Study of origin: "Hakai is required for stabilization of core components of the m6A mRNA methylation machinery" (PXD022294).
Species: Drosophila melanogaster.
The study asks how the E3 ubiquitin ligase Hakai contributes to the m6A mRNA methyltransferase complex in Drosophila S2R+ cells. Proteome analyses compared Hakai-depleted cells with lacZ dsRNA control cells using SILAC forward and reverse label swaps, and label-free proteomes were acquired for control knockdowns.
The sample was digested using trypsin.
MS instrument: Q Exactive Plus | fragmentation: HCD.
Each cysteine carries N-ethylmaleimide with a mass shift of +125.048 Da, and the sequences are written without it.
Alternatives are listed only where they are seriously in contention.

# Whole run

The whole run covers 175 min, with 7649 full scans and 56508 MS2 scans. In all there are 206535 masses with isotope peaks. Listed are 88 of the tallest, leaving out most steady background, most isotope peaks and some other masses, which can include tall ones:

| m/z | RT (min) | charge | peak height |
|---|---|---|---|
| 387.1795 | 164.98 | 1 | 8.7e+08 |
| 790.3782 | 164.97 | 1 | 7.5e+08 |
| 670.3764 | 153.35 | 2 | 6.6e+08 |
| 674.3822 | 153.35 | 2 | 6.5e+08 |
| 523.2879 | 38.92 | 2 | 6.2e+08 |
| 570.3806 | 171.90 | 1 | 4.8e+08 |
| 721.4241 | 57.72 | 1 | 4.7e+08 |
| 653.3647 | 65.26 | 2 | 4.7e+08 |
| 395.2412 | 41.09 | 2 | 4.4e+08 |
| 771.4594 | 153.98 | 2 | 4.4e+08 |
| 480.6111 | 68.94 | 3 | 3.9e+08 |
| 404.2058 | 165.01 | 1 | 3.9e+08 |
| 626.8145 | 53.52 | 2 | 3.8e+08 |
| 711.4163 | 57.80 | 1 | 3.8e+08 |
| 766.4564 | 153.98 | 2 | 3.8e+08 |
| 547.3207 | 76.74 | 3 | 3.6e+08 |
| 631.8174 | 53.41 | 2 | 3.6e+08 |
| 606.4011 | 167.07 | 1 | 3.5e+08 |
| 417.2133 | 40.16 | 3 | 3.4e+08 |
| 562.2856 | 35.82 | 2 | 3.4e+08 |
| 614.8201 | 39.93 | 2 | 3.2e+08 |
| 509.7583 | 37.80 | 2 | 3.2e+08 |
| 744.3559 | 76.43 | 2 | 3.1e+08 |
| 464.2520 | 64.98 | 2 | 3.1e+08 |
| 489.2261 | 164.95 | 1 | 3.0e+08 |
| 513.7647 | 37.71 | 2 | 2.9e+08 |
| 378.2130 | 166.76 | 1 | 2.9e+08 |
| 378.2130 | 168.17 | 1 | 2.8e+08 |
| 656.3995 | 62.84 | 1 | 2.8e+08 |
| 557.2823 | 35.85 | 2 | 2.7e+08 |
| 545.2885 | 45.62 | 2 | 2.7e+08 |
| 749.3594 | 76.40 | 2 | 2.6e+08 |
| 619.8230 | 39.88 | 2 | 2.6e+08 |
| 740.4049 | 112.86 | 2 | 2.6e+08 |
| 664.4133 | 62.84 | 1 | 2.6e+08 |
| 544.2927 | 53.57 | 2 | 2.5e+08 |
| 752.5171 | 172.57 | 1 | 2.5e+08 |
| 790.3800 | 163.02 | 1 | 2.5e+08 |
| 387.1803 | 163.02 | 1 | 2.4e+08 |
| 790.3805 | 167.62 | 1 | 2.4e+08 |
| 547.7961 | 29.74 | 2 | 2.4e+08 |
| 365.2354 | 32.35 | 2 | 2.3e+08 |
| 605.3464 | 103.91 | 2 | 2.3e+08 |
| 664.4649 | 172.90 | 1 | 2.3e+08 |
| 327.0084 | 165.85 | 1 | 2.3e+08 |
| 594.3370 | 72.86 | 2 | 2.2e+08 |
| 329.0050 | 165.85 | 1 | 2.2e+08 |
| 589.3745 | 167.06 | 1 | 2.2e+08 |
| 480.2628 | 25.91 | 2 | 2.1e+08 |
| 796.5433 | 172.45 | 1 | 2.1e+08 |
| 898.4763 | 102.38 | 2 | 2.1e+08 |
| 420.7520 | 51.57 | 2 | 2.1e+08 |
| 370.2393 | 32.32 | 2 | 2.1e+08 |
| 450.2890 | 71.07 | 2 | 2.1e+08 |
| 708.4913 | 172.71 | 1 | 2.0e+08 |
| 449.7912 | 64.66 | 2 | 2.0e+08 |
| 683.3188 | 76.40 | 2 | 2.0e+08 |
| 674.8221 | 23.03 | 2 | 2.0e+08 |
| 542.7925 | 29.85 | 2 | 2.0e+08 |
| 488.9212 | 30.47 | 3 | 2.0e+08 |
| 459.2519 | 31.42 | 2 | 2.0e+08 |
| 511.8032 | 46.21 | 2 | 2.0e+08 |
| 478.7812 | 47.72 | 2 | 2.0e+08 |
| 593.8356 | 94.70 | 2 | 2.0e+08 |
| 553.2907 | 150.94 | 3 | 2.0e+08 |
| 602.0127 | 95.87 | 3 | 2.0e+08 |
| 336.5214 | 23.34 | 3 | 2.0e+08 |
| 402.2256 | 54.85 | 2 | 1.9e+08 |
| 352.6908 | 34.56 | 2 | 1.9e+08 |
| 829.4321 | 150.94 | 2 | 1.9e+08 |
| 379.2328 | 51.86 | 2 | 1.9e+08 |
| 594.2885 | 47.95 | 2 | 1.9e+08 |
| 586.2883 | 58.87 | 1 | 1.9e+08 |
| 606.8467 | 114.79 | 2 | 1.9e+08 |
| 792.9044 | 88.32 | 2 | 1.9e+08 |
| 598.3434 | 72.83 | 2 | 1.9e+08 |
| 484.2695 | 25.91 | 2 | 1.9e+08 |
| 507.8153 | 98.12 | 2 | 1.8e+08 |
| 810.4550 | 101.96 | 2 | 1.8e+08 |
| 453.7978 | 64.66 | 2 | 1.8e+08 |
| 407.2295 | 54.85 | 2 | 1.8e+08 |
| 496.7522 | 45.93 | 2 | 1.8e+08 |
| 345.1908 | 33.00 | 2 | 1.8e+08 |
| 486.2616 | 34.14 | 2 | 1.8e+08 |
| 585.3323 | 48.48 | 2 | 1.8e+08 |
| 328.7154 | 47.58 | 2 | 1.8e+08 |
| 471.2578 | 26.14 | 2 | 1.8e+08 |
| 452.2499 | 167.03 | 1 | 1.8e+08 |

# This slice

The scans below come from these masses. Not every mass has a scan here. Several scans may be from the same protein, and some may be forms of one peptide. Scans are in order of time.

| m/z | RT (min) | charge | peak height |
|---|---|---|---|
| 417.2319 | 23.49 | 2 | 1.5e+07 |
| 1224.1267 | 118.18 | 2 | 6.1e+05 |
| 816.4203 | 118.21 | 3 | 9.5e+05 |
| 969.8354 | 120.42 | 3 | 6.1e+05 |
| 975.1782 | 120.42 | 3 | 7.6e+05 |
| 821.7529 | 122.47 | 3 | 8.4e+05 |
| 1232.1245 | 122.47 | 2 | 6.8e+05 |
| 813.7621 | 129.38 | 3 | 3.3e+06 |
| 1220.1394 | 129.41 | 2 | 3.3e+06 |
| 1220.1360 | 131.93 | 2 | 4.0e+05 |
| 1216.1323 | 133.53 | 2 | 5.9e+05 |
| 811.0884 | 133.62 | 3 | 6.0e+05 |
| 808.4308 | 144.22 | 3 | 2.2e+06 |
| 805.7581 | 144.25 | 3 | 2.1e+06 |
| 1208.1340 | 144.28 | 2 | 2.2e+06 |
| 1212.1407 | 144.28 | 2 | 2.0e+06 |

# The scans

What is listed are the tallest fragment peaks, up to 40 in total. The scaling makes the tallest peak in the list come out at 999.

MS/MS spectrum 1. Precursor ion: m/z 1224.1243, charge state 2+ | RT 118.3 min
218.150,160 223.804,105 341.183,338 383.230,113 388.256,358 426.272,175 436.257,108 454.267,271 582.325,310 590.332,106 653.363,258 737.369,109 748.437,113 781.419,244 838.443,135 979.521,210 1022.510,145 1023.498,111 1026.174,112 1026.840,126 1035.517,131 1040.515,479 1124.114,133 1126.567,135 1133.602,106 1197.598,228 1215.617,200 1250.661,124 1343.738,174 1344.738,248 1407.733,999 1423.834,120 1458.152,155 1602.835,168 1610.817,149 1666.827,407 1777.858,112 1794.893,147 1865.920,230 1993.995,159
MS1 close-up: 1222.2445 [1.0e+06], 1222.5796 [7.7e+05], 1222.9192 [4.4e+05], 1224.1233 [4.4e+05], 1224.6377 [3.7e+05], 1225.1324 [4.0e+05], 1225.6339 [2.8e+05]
Fragment assignments:
mz,ion
218.150,y2 +AK
388.256,y4 +GI
748.437,y7 +NFV
979.521,y10 +SGS
1126.567,y11 +M[Oxidation]
1197.598,y12 +A
1407.733,y14 +PI
1666.827,y16 +GW[Oxidation]
1794.893,y17 +Q
1865.920,y18 +A
1993.995,y19 +Q
341.183,b4
454.267,b5 +I
582.325,b6 +Q
653.363,b7 +A
781.419,b8 +Q
838.443,b9 +G
1040.515,b10 +W[Oxidation]
1250.661,b12 +PI
1133.602,y12-CH4SO
1343.738,y14-CH4SO
1602.835,y16-CH4SO
1777.858,y17-NH3
436.257,b5-H2O
1022.510,b10-H2O
1023.498,b10-NH3
426.272,a5
1215.617,p-NH3²⁺
383.230,int PTAI
1344.738,y14-CH4SO+i
Peptide call: APTAIQAQGW[Oxidation]PIAM[Oxidation]SGSNFVGIAK
Estimated confidence: very likely, 90%
From: ATP-dependent RNA helicase p62 (Rm62, P19109)

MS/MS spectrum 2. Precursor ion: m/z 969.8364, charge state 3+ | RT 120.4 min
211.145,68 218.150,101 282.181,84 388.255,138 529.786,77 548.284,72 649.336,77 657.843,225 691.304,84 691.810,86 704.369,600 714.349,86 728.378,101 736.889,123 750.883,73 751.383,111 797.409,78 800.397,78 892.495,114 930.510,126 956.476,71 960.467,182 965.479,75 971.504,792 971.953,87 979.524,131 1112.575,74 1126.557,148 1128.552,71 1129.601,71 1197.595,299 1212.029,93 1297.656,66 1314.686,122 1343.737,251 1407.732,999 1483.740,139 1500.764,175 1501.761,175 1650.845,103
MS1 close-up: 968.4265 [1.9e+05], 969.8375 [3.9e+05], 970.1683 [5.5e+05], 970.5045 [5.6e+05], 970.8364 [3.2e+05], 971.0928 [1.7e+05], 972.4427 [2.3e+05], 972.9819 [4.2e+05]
Relative to scan 1, the neutral mass is about 460.25 Da heavier. Recurring here: that scan's y2, y4, y10, y11, y12 and y14. Moved by the same mass: scan 1's b10 to 1500.764 (b14 here).
Fragment assignments:
mz,ion
218.150,y2 +AK
388.255,y4 +GI
892.495,y9
979.524,y10 +S
1126.557,y11 +M[Oxidation]
1197.595,y12 +A
1407.732,y14 +PI
704.369,y14²⁺
797.409,y15²⁺ +W
1650.845,y16 +G
548.284,b5
930.510,b9
529.786,b10²⁺ +Q
1129.601,b11 +A
1314.686,b13 +QG
657.843,b13²⁺
1500.764,b14 +W
750.883,b14²⁺
1343.737,y14-CH4SO
728.378,b7-H2O
800.397,b8-NH3
1112.575,b11-NH3
1297.656,b13-NH3
649.336,b13-NH3²⁺
1483.740,b14-NH3
956.476,b18-NH3²⁺
1128.552,b22-H2O²⁺
211.145,int PI
282.181,int PIA
751.383,b14²⁺+i
1501.761,b14+i
Peptide call: QGYKAPTAIQAQGWPIAM[Oxidation]SGSNFVGIAK
Estimated confidence: very likely, 90%
From: ATP-dependent RNA helicase p62 (Rm62, P19109)

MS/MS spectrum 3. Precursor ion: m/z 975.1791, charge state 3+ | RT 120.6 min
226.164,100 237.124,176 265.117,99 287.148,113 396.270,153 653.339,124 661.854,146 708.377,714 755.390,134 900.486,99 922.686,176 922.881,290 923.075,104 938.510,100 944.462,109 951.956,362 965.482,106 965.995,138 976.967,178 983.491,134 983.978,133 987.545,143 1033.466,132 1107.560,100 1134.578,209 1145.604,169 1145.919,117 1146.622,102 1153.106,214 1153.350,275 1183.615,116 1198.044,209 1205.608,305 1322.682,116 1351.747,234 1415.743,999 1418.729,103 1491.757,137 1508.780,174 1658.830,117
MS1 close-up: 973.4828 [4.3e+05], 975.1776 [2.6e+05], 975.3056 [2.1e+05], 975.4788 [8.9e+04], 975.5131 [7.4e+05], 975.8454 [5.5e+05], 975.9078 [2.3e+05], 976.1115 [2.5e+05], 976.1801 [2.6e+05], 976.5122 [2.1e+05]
Fragment assignments:
mz,ion
226.164,y2 +AK[Label:13C(6)15N(2)]
396.270,y4 +GI
900.486,y9
987.545,y10 +S
1134.578,y11 +M[Oxidation]
1205.608,y12 +A
1415.743,y14 +PI
708.377,y14²⁺
1658.830,y16 +GW
653.339,b6
938.510,b9 +TAI
1322.682,b13
661.854,b13²⁺
1508.780,b14 +W
1351.747,y14-CH4SO
1491.757,b14-NH3
Peptide call: QGYK[Label:13C(6)15N(2)]APTAIQAQGWPIAM[Oxidation]SGSNFVGIAK[Label:13C(6)15N(2)]
Estimated confidence: very likely, 90%
From: ATP-dependent RNA helicase p62 (Rm62, P19109)

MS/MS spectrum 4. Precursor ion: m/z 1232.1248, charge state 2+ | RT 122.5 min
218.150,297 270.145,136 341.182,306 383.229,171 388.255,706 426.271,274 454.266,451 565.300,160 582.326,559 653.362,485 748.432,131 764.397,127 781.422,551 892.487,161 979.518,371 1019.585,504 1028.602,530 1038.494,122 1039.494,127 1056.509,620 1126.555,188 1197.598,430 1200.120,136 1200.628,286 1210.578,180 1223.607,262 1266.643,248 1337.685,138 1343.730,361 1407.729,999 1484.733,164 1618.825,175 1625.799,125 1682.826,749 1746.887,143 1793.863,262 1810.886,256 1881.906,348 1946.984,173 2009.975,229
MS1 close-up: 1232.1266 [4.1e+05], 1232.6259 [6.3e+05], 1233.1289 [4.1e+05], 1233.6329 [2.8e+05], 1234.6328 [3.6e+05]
Compared with scan 1, the neutral mass is about 16.00 Da heavier. Recurring here: that scan's b8, y2, y4, y7, y10, y11, y12 and y14. Shifted by that mass: scan 1's b10 to 1056.509, b12 to 1266.643, y16 to 1682.826, y17 to 1810.886, y18 to 1881.906.
Fragment assignments:
mz,ion
218.150,y2 +AK
388.255,y4 +GI
748.432,y7 +NFV
892.487,y9 +GS
979.518,y10 +S
1126.555,y11 +M[Oxidation]
1197.598,y12 +A
1407.729,y14 +PI
1625.799,y15 +W[Dioxidation]
1682.826,y16 +G
1810.886,y17 +Q
1881.906,y18 +A
2009.975,y19 +Q
270.145,b3 +APT
341.182,b4 +A
454.266,b5 +I
582.326,b6 +Q
653.362,b7 +A
781.422,b8 +Q
1056.509,b10 +GW[Dioxidation]
1266.643,b12 +PI
1337.685,b13 +A
1484.733,b14 +M[Oxidation]
1343.730,y14-CH4SO
1618.825,y16-CH4SO
1746.887,y17-CH4SO
1793.863,y17-NH3
565.300,b6-NH3
764.397,b8-NH3
1038.494,b10-H2O
1039.494,b10-NH3
426.271,a5
1200.120,p-CH4SO²⁺
1223.607,p-NH3²⁺
383.229,int PTAI
1200.628,p-CH4SO²⁺+i
Peptide call: APTAIQAQGW[Dioxidation]PIAM[Oxidation]SGSNFVGIAK
Estimated confidence: very likely, 90%
From: ATP-dependent RNA helicase p62 (Rm62, P19109)

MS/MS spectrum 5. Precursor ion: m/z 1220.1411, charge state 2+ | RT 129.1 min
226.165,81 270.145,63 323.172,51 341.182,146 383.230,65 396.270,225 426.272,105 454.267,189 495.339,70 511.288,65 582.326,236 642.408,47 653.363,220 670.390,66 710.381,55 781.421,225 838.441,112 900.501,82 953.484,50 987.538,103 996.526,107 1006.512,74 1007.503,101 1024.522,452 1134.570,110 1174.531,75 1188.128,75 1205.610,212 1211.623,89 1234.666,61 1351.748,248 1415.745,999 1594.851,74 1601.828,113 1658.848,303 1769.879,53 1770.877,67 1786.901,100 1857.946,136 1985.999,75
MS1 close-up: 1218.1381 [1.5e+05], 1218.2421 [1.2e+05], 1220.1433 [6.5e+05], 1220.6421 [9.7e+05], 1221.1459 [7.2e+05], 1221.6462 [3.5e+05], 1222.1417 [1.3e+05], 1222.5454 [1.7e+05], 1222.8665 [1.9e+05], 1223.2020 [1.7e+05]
Relative to scan 1, the neutral mass is about 7.97 Da lighter. Shared peaks include scan 1's b4, b5, b6, b7, b8 and b9. Shifted by that mass: scan 1's y16 to 1658.848, y17 to 1786.901, y18 to 1857.946, y19 to 1985.999.
Fragment assignments:
mz,ion
226.165,y2 +AK[Label:13C(6)15N(2)]
396.270,y4 +GI
495.339,y5 +V
642.408,y6 +F
900.501,y9 +GSN
987.538,y10 +S
1134.570,y11 +M[Oxidation]
1205.610,y12 +A
1415.745,y14 +PI
1601.828,y15 +W
1658.848,y16 +G
1786.901,y17 +Q
1857.946,y18 +A
1985.999,y19 +Q
270.145,b3 +APT
341.182,b4 +A
454.267,b5 +I
582.326,b6 +Q
653.363,b7 +A
781.421,b8 +Q
838.441,b9 +G
1024.522,b10 +W
1234.666,b12 +PI
1351.748,y14-CH4SO
1594.851,y16-CH4SO
1769.879,y17-NH3
323.172,b4-H2O
1006.512,b10-H2O
1007.503,b10-NH3
426.272,a5
996.526,a10
1188.128,p-CH4SO²⁺
1211.623,p-NH3²⁺
383.230,int PTAI
511.288,int PTAIQ
1770.877,y17-NH3+i
Peptide call: APTAIQAQGWPIAM[Oxidation]SGSNFVGIAK[Label:13C(6)15N(2)]
Estimated confidence: near certain, 99%
From: ATP-dependent RNA helicase p62 (Rm62, P19109)

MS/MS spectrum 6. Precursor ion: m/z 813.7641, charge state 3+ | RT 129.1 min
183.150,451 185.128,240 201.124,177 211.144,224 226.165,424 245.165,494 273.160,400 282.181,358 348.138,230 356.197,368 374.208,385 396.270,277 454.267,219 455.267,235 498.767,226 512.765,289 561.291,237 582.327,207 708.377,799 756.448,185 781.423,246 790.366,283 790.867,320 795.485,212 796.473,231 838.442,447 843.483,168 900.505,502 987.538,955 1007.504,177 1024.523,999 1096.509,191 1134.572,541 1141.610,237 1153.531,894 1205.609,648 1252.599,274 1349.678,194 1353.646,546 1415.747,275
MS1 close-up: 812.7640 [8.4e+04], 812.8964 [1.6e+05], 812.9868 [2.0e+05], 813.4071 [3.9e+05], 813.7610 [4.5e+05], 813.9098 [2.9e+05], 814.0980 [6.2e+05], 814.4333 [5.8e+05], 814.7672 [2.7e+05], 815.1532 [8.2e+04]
The same neutral mass as scan 5, in a different charge state and at about the same time. Shared peaks include scan 5's b10, y2, y4, y9, y10, y11, y12 and y14.
Fragment assignments:
mz,ion
226.165,y2 +AK[Label:13C(6)15N(2)]
396.270,y4 +GI
756.448,y7 +NFV
843.483,y8 +S
900.505,y9 +G
987.538,y10 +S
1134.572,y11 +M[Oxidation]
1205.609,y12 +A
1415.747,y14 +PI
708.377,y14²⁺
454.267,b5
582.327,b6 +Q
781.423,b8 +AQ
838.442,b9 +G
1024.523,b10 +W
1141.610,y12-CH4SO
1007.504,b10-NH3
183.150,int PI-CO
185.128,int AI
211.144,int PI
282.181,int PIA
Peptide call: APTAIQAQGWPIAM[Oxidation]SGSNFVGIAK[Label:13C(6)15N(2)]
Estimated confidence: very likely, 90%
From: ATP-dependent RNA helicase p62 (Rm62, P19109)

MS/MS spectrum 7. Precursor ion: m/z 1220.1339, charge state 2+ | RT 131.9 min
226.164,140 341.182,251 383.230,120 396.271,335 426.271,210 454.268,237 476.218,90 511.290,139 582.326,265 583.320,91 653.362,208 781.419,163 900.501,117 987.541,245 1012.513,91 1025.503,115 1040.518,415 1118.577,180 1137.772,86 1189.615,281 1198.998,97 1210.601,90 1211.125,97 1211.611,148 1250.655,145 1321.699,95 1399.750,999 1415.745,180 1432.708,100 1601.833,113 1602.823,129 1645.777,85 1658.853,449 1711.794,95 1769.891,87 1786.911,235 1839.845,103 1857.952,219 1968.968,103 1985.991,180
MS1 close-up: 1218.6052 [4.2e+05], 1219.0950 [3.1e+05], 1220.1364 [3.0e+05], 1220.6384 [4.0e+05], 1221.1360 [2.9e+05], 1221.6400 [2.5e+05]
Same precursor as scan 5, but 3 min later. A modification may sit on another residue here, which would move the fragments between the two sites. Shared peaks include that scan's y4, y9, y10, y15, y16, y17, y18 and y19.
Fragment assignments:
mz,ion
226.164,y2 +AK[Label:13C(6)15N(2)]
396.271,y4 +GI
900.501,y9
987.541,y10 +S
1118.577,y11 +M
1189.615,y12 +A
1399.750,y14 +PI
1601.833,y15 +W[Oxidation]
1658.853,y16 +G
1786.911,y17 +Q
1857.952,y18 +A
1985.991,y19 +Q
341.182,b4
454.268,b5 +I
582.326,b6 +Q
653.362,b7 +A
781.419,b8 +Q
1040.518,b10 +GW[Oxidation]
1250.655,b12 +PI
1321.699,b13 +A
1769.891,y17-NH3
1968.968,y19-NH3
426.271,a5
1211.125,p-H2O²⁺
1211.611,p-NH3²⁺
383.230,int PTAI
511.290,int PTAIQ
1602.823,y15+i
Peptide call: APTAIQAQGW[Oxidation]PIAMSGSNFVGIAK[Label:13C(6)15N(2)]
Estimated confidence: near certain, 99%
From: ATP-dependent RNA helicase p62 (Rm62, P19109)

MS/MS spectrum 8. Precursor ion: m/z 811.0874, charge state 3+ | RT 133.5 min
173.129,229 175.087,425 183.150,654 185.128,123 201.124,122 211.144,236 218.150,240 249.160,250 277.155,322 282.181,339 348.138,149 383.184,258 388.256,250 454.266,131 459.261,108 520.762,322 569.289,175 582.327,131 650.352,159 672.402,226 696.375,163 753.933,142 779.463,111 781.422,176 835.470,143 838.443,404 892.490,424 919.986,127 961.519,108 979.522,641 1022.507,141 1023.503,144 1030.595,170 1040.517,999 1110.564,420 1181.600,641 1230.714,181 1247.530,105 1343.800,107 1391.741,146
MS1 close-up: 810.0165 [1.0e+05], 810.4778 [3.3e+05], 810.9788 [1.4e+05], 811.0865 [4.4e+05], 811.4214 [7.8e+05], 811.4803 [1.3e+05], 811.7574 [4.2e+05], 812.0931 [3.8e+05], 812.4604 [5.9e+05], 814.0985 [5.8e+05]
Against scan 1, this peptide measures about 15.99 Da lighter. The peaks in common include that scan's b5, b6, b8, b9, b10, y2, y4 and y10. Moved by the same mass: scan 1's y11 to 1110.564, y12 to 1181.600, y14 to 1391.741.
Fragment assignments:
mz,ion
218.150,y2 +AK
388.256,y4 +GI
835.470,y8
892.490,y9 +G
979.522,y10 +S
1110.564,y11 +M
1181.600,y12 +A
1391.741,y14 +PI
696.375,y14²⁺
454.266,b5
582.327,b6 +Q
781.422,b8 +AQ
838.443,b9 +G
1040.517,b10 +W[Oxidation]
201.124,y2-NH3
961.519,y10-H2O
1022.507,b10-H2O
183.150,int PI-CO
185.128,int AI
211.144,int PI
282.181,int PIA
1023.503,b10-H2O+i
Peptide call: APTAIQAQGW[Oxidation]PIAMSGSNFVGIAK
Estimated confidence: near certain, 99%
From: ATP-dependent RNA helicase p62 (Rm62, P19109)

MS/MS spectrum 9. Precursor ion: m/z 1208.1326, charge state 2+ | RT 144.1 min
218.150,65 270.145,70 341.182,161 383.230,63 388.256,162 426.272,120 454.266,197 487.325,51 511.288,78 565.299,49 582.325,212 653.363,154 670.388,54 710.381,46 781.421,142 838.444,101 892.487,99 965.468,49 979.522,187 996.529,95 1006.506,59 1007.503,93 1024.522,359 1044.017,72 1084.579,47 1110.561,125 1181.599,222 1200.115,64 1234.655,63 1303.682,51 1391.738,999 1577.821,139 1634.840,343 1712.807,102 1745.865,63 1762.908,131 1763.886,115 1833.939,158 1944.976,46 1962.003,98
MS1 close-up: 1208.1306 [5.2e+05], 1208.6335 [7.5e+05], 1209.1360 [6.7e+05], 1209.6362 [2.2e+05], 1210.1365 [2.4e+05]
Compared with scan 8, the neutral mass is about 15.99 Da lighter. Recurring here: that scan's b9, y2, y4, y9, y10, y11, y12 and y14. Shifted by that mass: scan 8's b10 to 1024.522.
Fragment assignments:
mz,ion
218.150,y2 +AK
388.256,y4 +GI
487.325,y5 +V
892.487,y9
979.522,y10 +S
1110.561,y11 +M
1181.599,y12 +A
1391.738,y14 +PI
1577.821,y15 +W
1634.840,y16 +G
1762.908,y17 +Q
1833.939,y18 +A
1962.003,y19 +Q
270.145,b3 +APT
341.182,b4 +A
454.266,b5 +I
582.325,b6 +Q
653.363,b7 +A
781.421,b8 +Q
838.444,b9 +G
1024.522,b10 +W
1234.655,b12 +PI
1745.865,y17-NH3
1944.976,y19-NH3
565.299,b6-NH3
1006.506,b10-H2O
1007.503,b10-NH3
426.272,a5
996.529,a10
383.230,int PTAI
511.288,int PTAIQ
Peptide call: APTAIQAQGWPIAMSGSNFVGIAK
Estimated confidence: near certain, 99%
From: ATP-dependent RNA helicase p62 (Rm62, P19109)

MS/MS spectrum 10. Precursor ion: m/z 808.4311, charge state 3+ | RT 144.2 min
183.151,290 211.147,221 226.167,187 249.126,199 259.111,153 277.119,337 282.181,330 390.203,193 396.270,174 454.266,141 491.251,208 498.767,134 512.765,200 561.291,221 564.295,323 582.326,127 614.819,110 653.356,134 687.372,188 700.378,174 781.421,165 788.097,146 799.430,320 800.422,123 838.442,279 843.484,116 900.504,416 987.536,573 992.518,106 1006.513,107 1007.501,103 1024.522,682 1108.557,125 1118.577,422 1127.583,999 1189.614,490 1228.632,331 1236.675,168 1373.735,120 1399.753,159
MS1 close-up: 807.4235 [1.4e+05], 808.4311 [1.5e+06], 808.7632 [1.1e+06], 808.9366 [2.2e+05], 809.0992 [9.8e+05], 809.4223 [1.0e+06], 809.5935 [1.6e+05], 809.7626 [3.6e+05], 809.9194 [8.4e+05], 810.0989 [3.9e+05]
Compared with scan 9, this peptide measures about 8.02 Da heavier. Shared peaks include that scan's b5, b6, b7, b8, b9 and b10. Moved by the same mass: scan 9's y2 to 226.167, y4 to 396.270, y9 to 900.504, y10 to 987.536, y11 to 1118.577.
Fragment assignments:
mz,ion
226.167,y2 +AK[Label:13C(6)15N(2)]
396.270,y4 +GI
843.484,y8
900.504,y9 +G
987.536,y10 +S
1118.577,y11 +M
1189.614,y12 +A
1399.753,y14 +PI
700.378,y14²⁺
454.266,b5
582.326,b6 +Q
653.356,b7 +A
781.421,b8 +Q
838.442,b9 +G
1024.522,b10 +W
1006.513,b10-H2O
1007.501,b10-NH3
183.151,int PI-CO
211.147,int PI
282.181,int PIA
Peptide call: APTAIQAQGWPIAMSGSNFVGIAK[Label:13C(6)15N(2)]
Estimated confidence: near certain, 98%
From: ATP-dependent RNA helicase p62 (Rm62, P19109)

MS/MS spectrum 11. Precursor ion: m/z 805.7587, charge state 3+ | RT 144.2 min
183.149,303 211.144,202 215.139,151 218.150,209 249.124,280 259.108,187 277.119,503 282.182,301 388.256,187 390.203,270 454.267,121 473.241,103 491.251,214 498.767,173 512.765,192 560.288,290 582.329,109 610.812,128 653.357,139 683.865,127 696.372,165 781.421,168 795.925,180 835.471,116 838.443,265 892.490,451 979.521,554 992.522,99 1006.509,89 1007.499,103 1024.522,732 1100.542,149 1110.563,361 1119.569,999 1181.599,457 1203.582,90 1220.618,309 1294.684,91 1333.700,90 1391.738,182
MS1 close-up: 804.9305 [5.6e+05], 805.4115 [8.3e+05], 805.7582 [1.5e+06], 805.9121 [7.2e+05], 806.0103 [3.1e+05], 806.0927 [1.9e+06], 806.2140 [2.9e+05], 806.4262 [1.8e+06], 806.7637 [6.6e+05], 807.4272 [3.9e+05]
The same neutral mass as scan 9, at another charge and at about the same time. Shared peaks include that scan's b10, y2, y4, y9, y10, y11, y12 and y14.
Fragment assignments:
mz,ion
218.150,y2 +AK
388.256,y4 +GI
835.471,y8
892.490,y9 +G
979.521,y10 +S
1110.563,y11 +M
1181.599,y12 +A
1294.684,y13 +I
1391.738,y14 +P
696.372,y14²⁺
454.267,b5
582.329,b6 +Q
653.357,b7 +A
781.421,b8 +Q
838.443,b9 +G
1024.522,b10 +W
1006.509,b10-H2O
1007.499,b10-NH3
183.149,int PI-CO
211.144,int PI
282.182,int PIA
Peptide call: APTAIQAQGWPIAMSGSNFVGIAK
Estimated confidence: near certain, 98%
From: ATP-dependent RNA helicase p62 (Rm62, P19109)

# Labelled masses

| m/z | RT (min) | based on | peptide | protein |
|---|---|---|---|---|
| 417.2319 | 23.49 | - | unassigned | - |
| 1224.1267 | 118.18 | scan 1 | APTAIQAQGW[Oxidation]PIAM[Oxidation]SGSNFVGIAK | Rm62 |
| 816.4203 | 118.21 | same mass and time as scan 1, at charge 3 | APTAIQAQGW[Oxidation]PIAM[Oxidation]SGSNFVGIAK | Rm62 |
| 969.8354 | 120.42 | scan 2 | QGYKAPTAIQAQGWPIAM[Oxidation]SGSNFVGIAK | Rm62 |
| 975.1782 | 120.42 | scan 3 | QGYK[Label:13C(6)15N(2)]APTAIQAQGWPIAM[Oxidation]SGSNFVGIAK[Label:13C(6)15N(2)] | Rm62 |
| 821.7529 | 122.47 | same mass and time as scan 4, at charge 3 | APTAIQAQGW[Dioxidation]PIAM[Oxidation]SGSNFVGIAK | Rm62 |
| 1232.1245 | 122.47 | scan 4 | APTAIQAQGW[Dioxidation]PIAM[Oxidation]SGSNFVGIAK | Rm62 |
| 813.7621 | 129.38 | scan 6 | APTAIQAQGWPIAM[Oxidation]SGSNFVGIAK[Label:13C(6)15N(2)] | Rm62 |
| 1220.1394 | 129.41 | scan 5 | APTAIQAQGWPIAM[Oxidation]SGSNFVGIAK[Label:13C(6)15N(2)] | Rm62 |
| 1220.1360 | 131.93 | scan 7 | APTAIQAQGW[Oxidation]PIAMSGSNFVGIAK[Label:13C(6)15N(2)] | Rm62 |
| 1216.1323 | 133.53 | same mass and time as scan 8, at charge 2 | APTAIQAQGW[Oxidation]PIAMSGSNFVGIAK | Rm62 |
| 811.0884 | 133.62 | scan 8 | APTAIQAQGW[Oxidation]PIAMSGSNFVGIAK | Rm62 |
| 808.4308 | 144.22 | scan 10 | APTAIQAQGWPIAMSGSNFVGIAK[Label:13C(6)15N(2)] | Rm62 |
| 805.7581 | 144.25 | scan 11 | APTAIQAQGWPIAMSGSNFVGIAK | Rm62 |
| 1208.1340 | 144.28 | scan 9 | APTAIQAQGWPIAMSGSNFVGIAK | Rm62 |
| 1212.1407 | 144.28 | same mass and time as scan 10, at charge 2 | APTAIQAQGWPIAMSGSNFVGIAK[Label:13C(6)15N(2)] | Rm62 |

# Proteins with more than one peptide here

- Scans 1, 2, 3, 4, 5, 6, 7, 8, 9, 10 and 11: 2 peptides of ATP-dependent RNA helicase p62 (Rm62, P19109). These scans cover residues 299-326 of its 719 residues.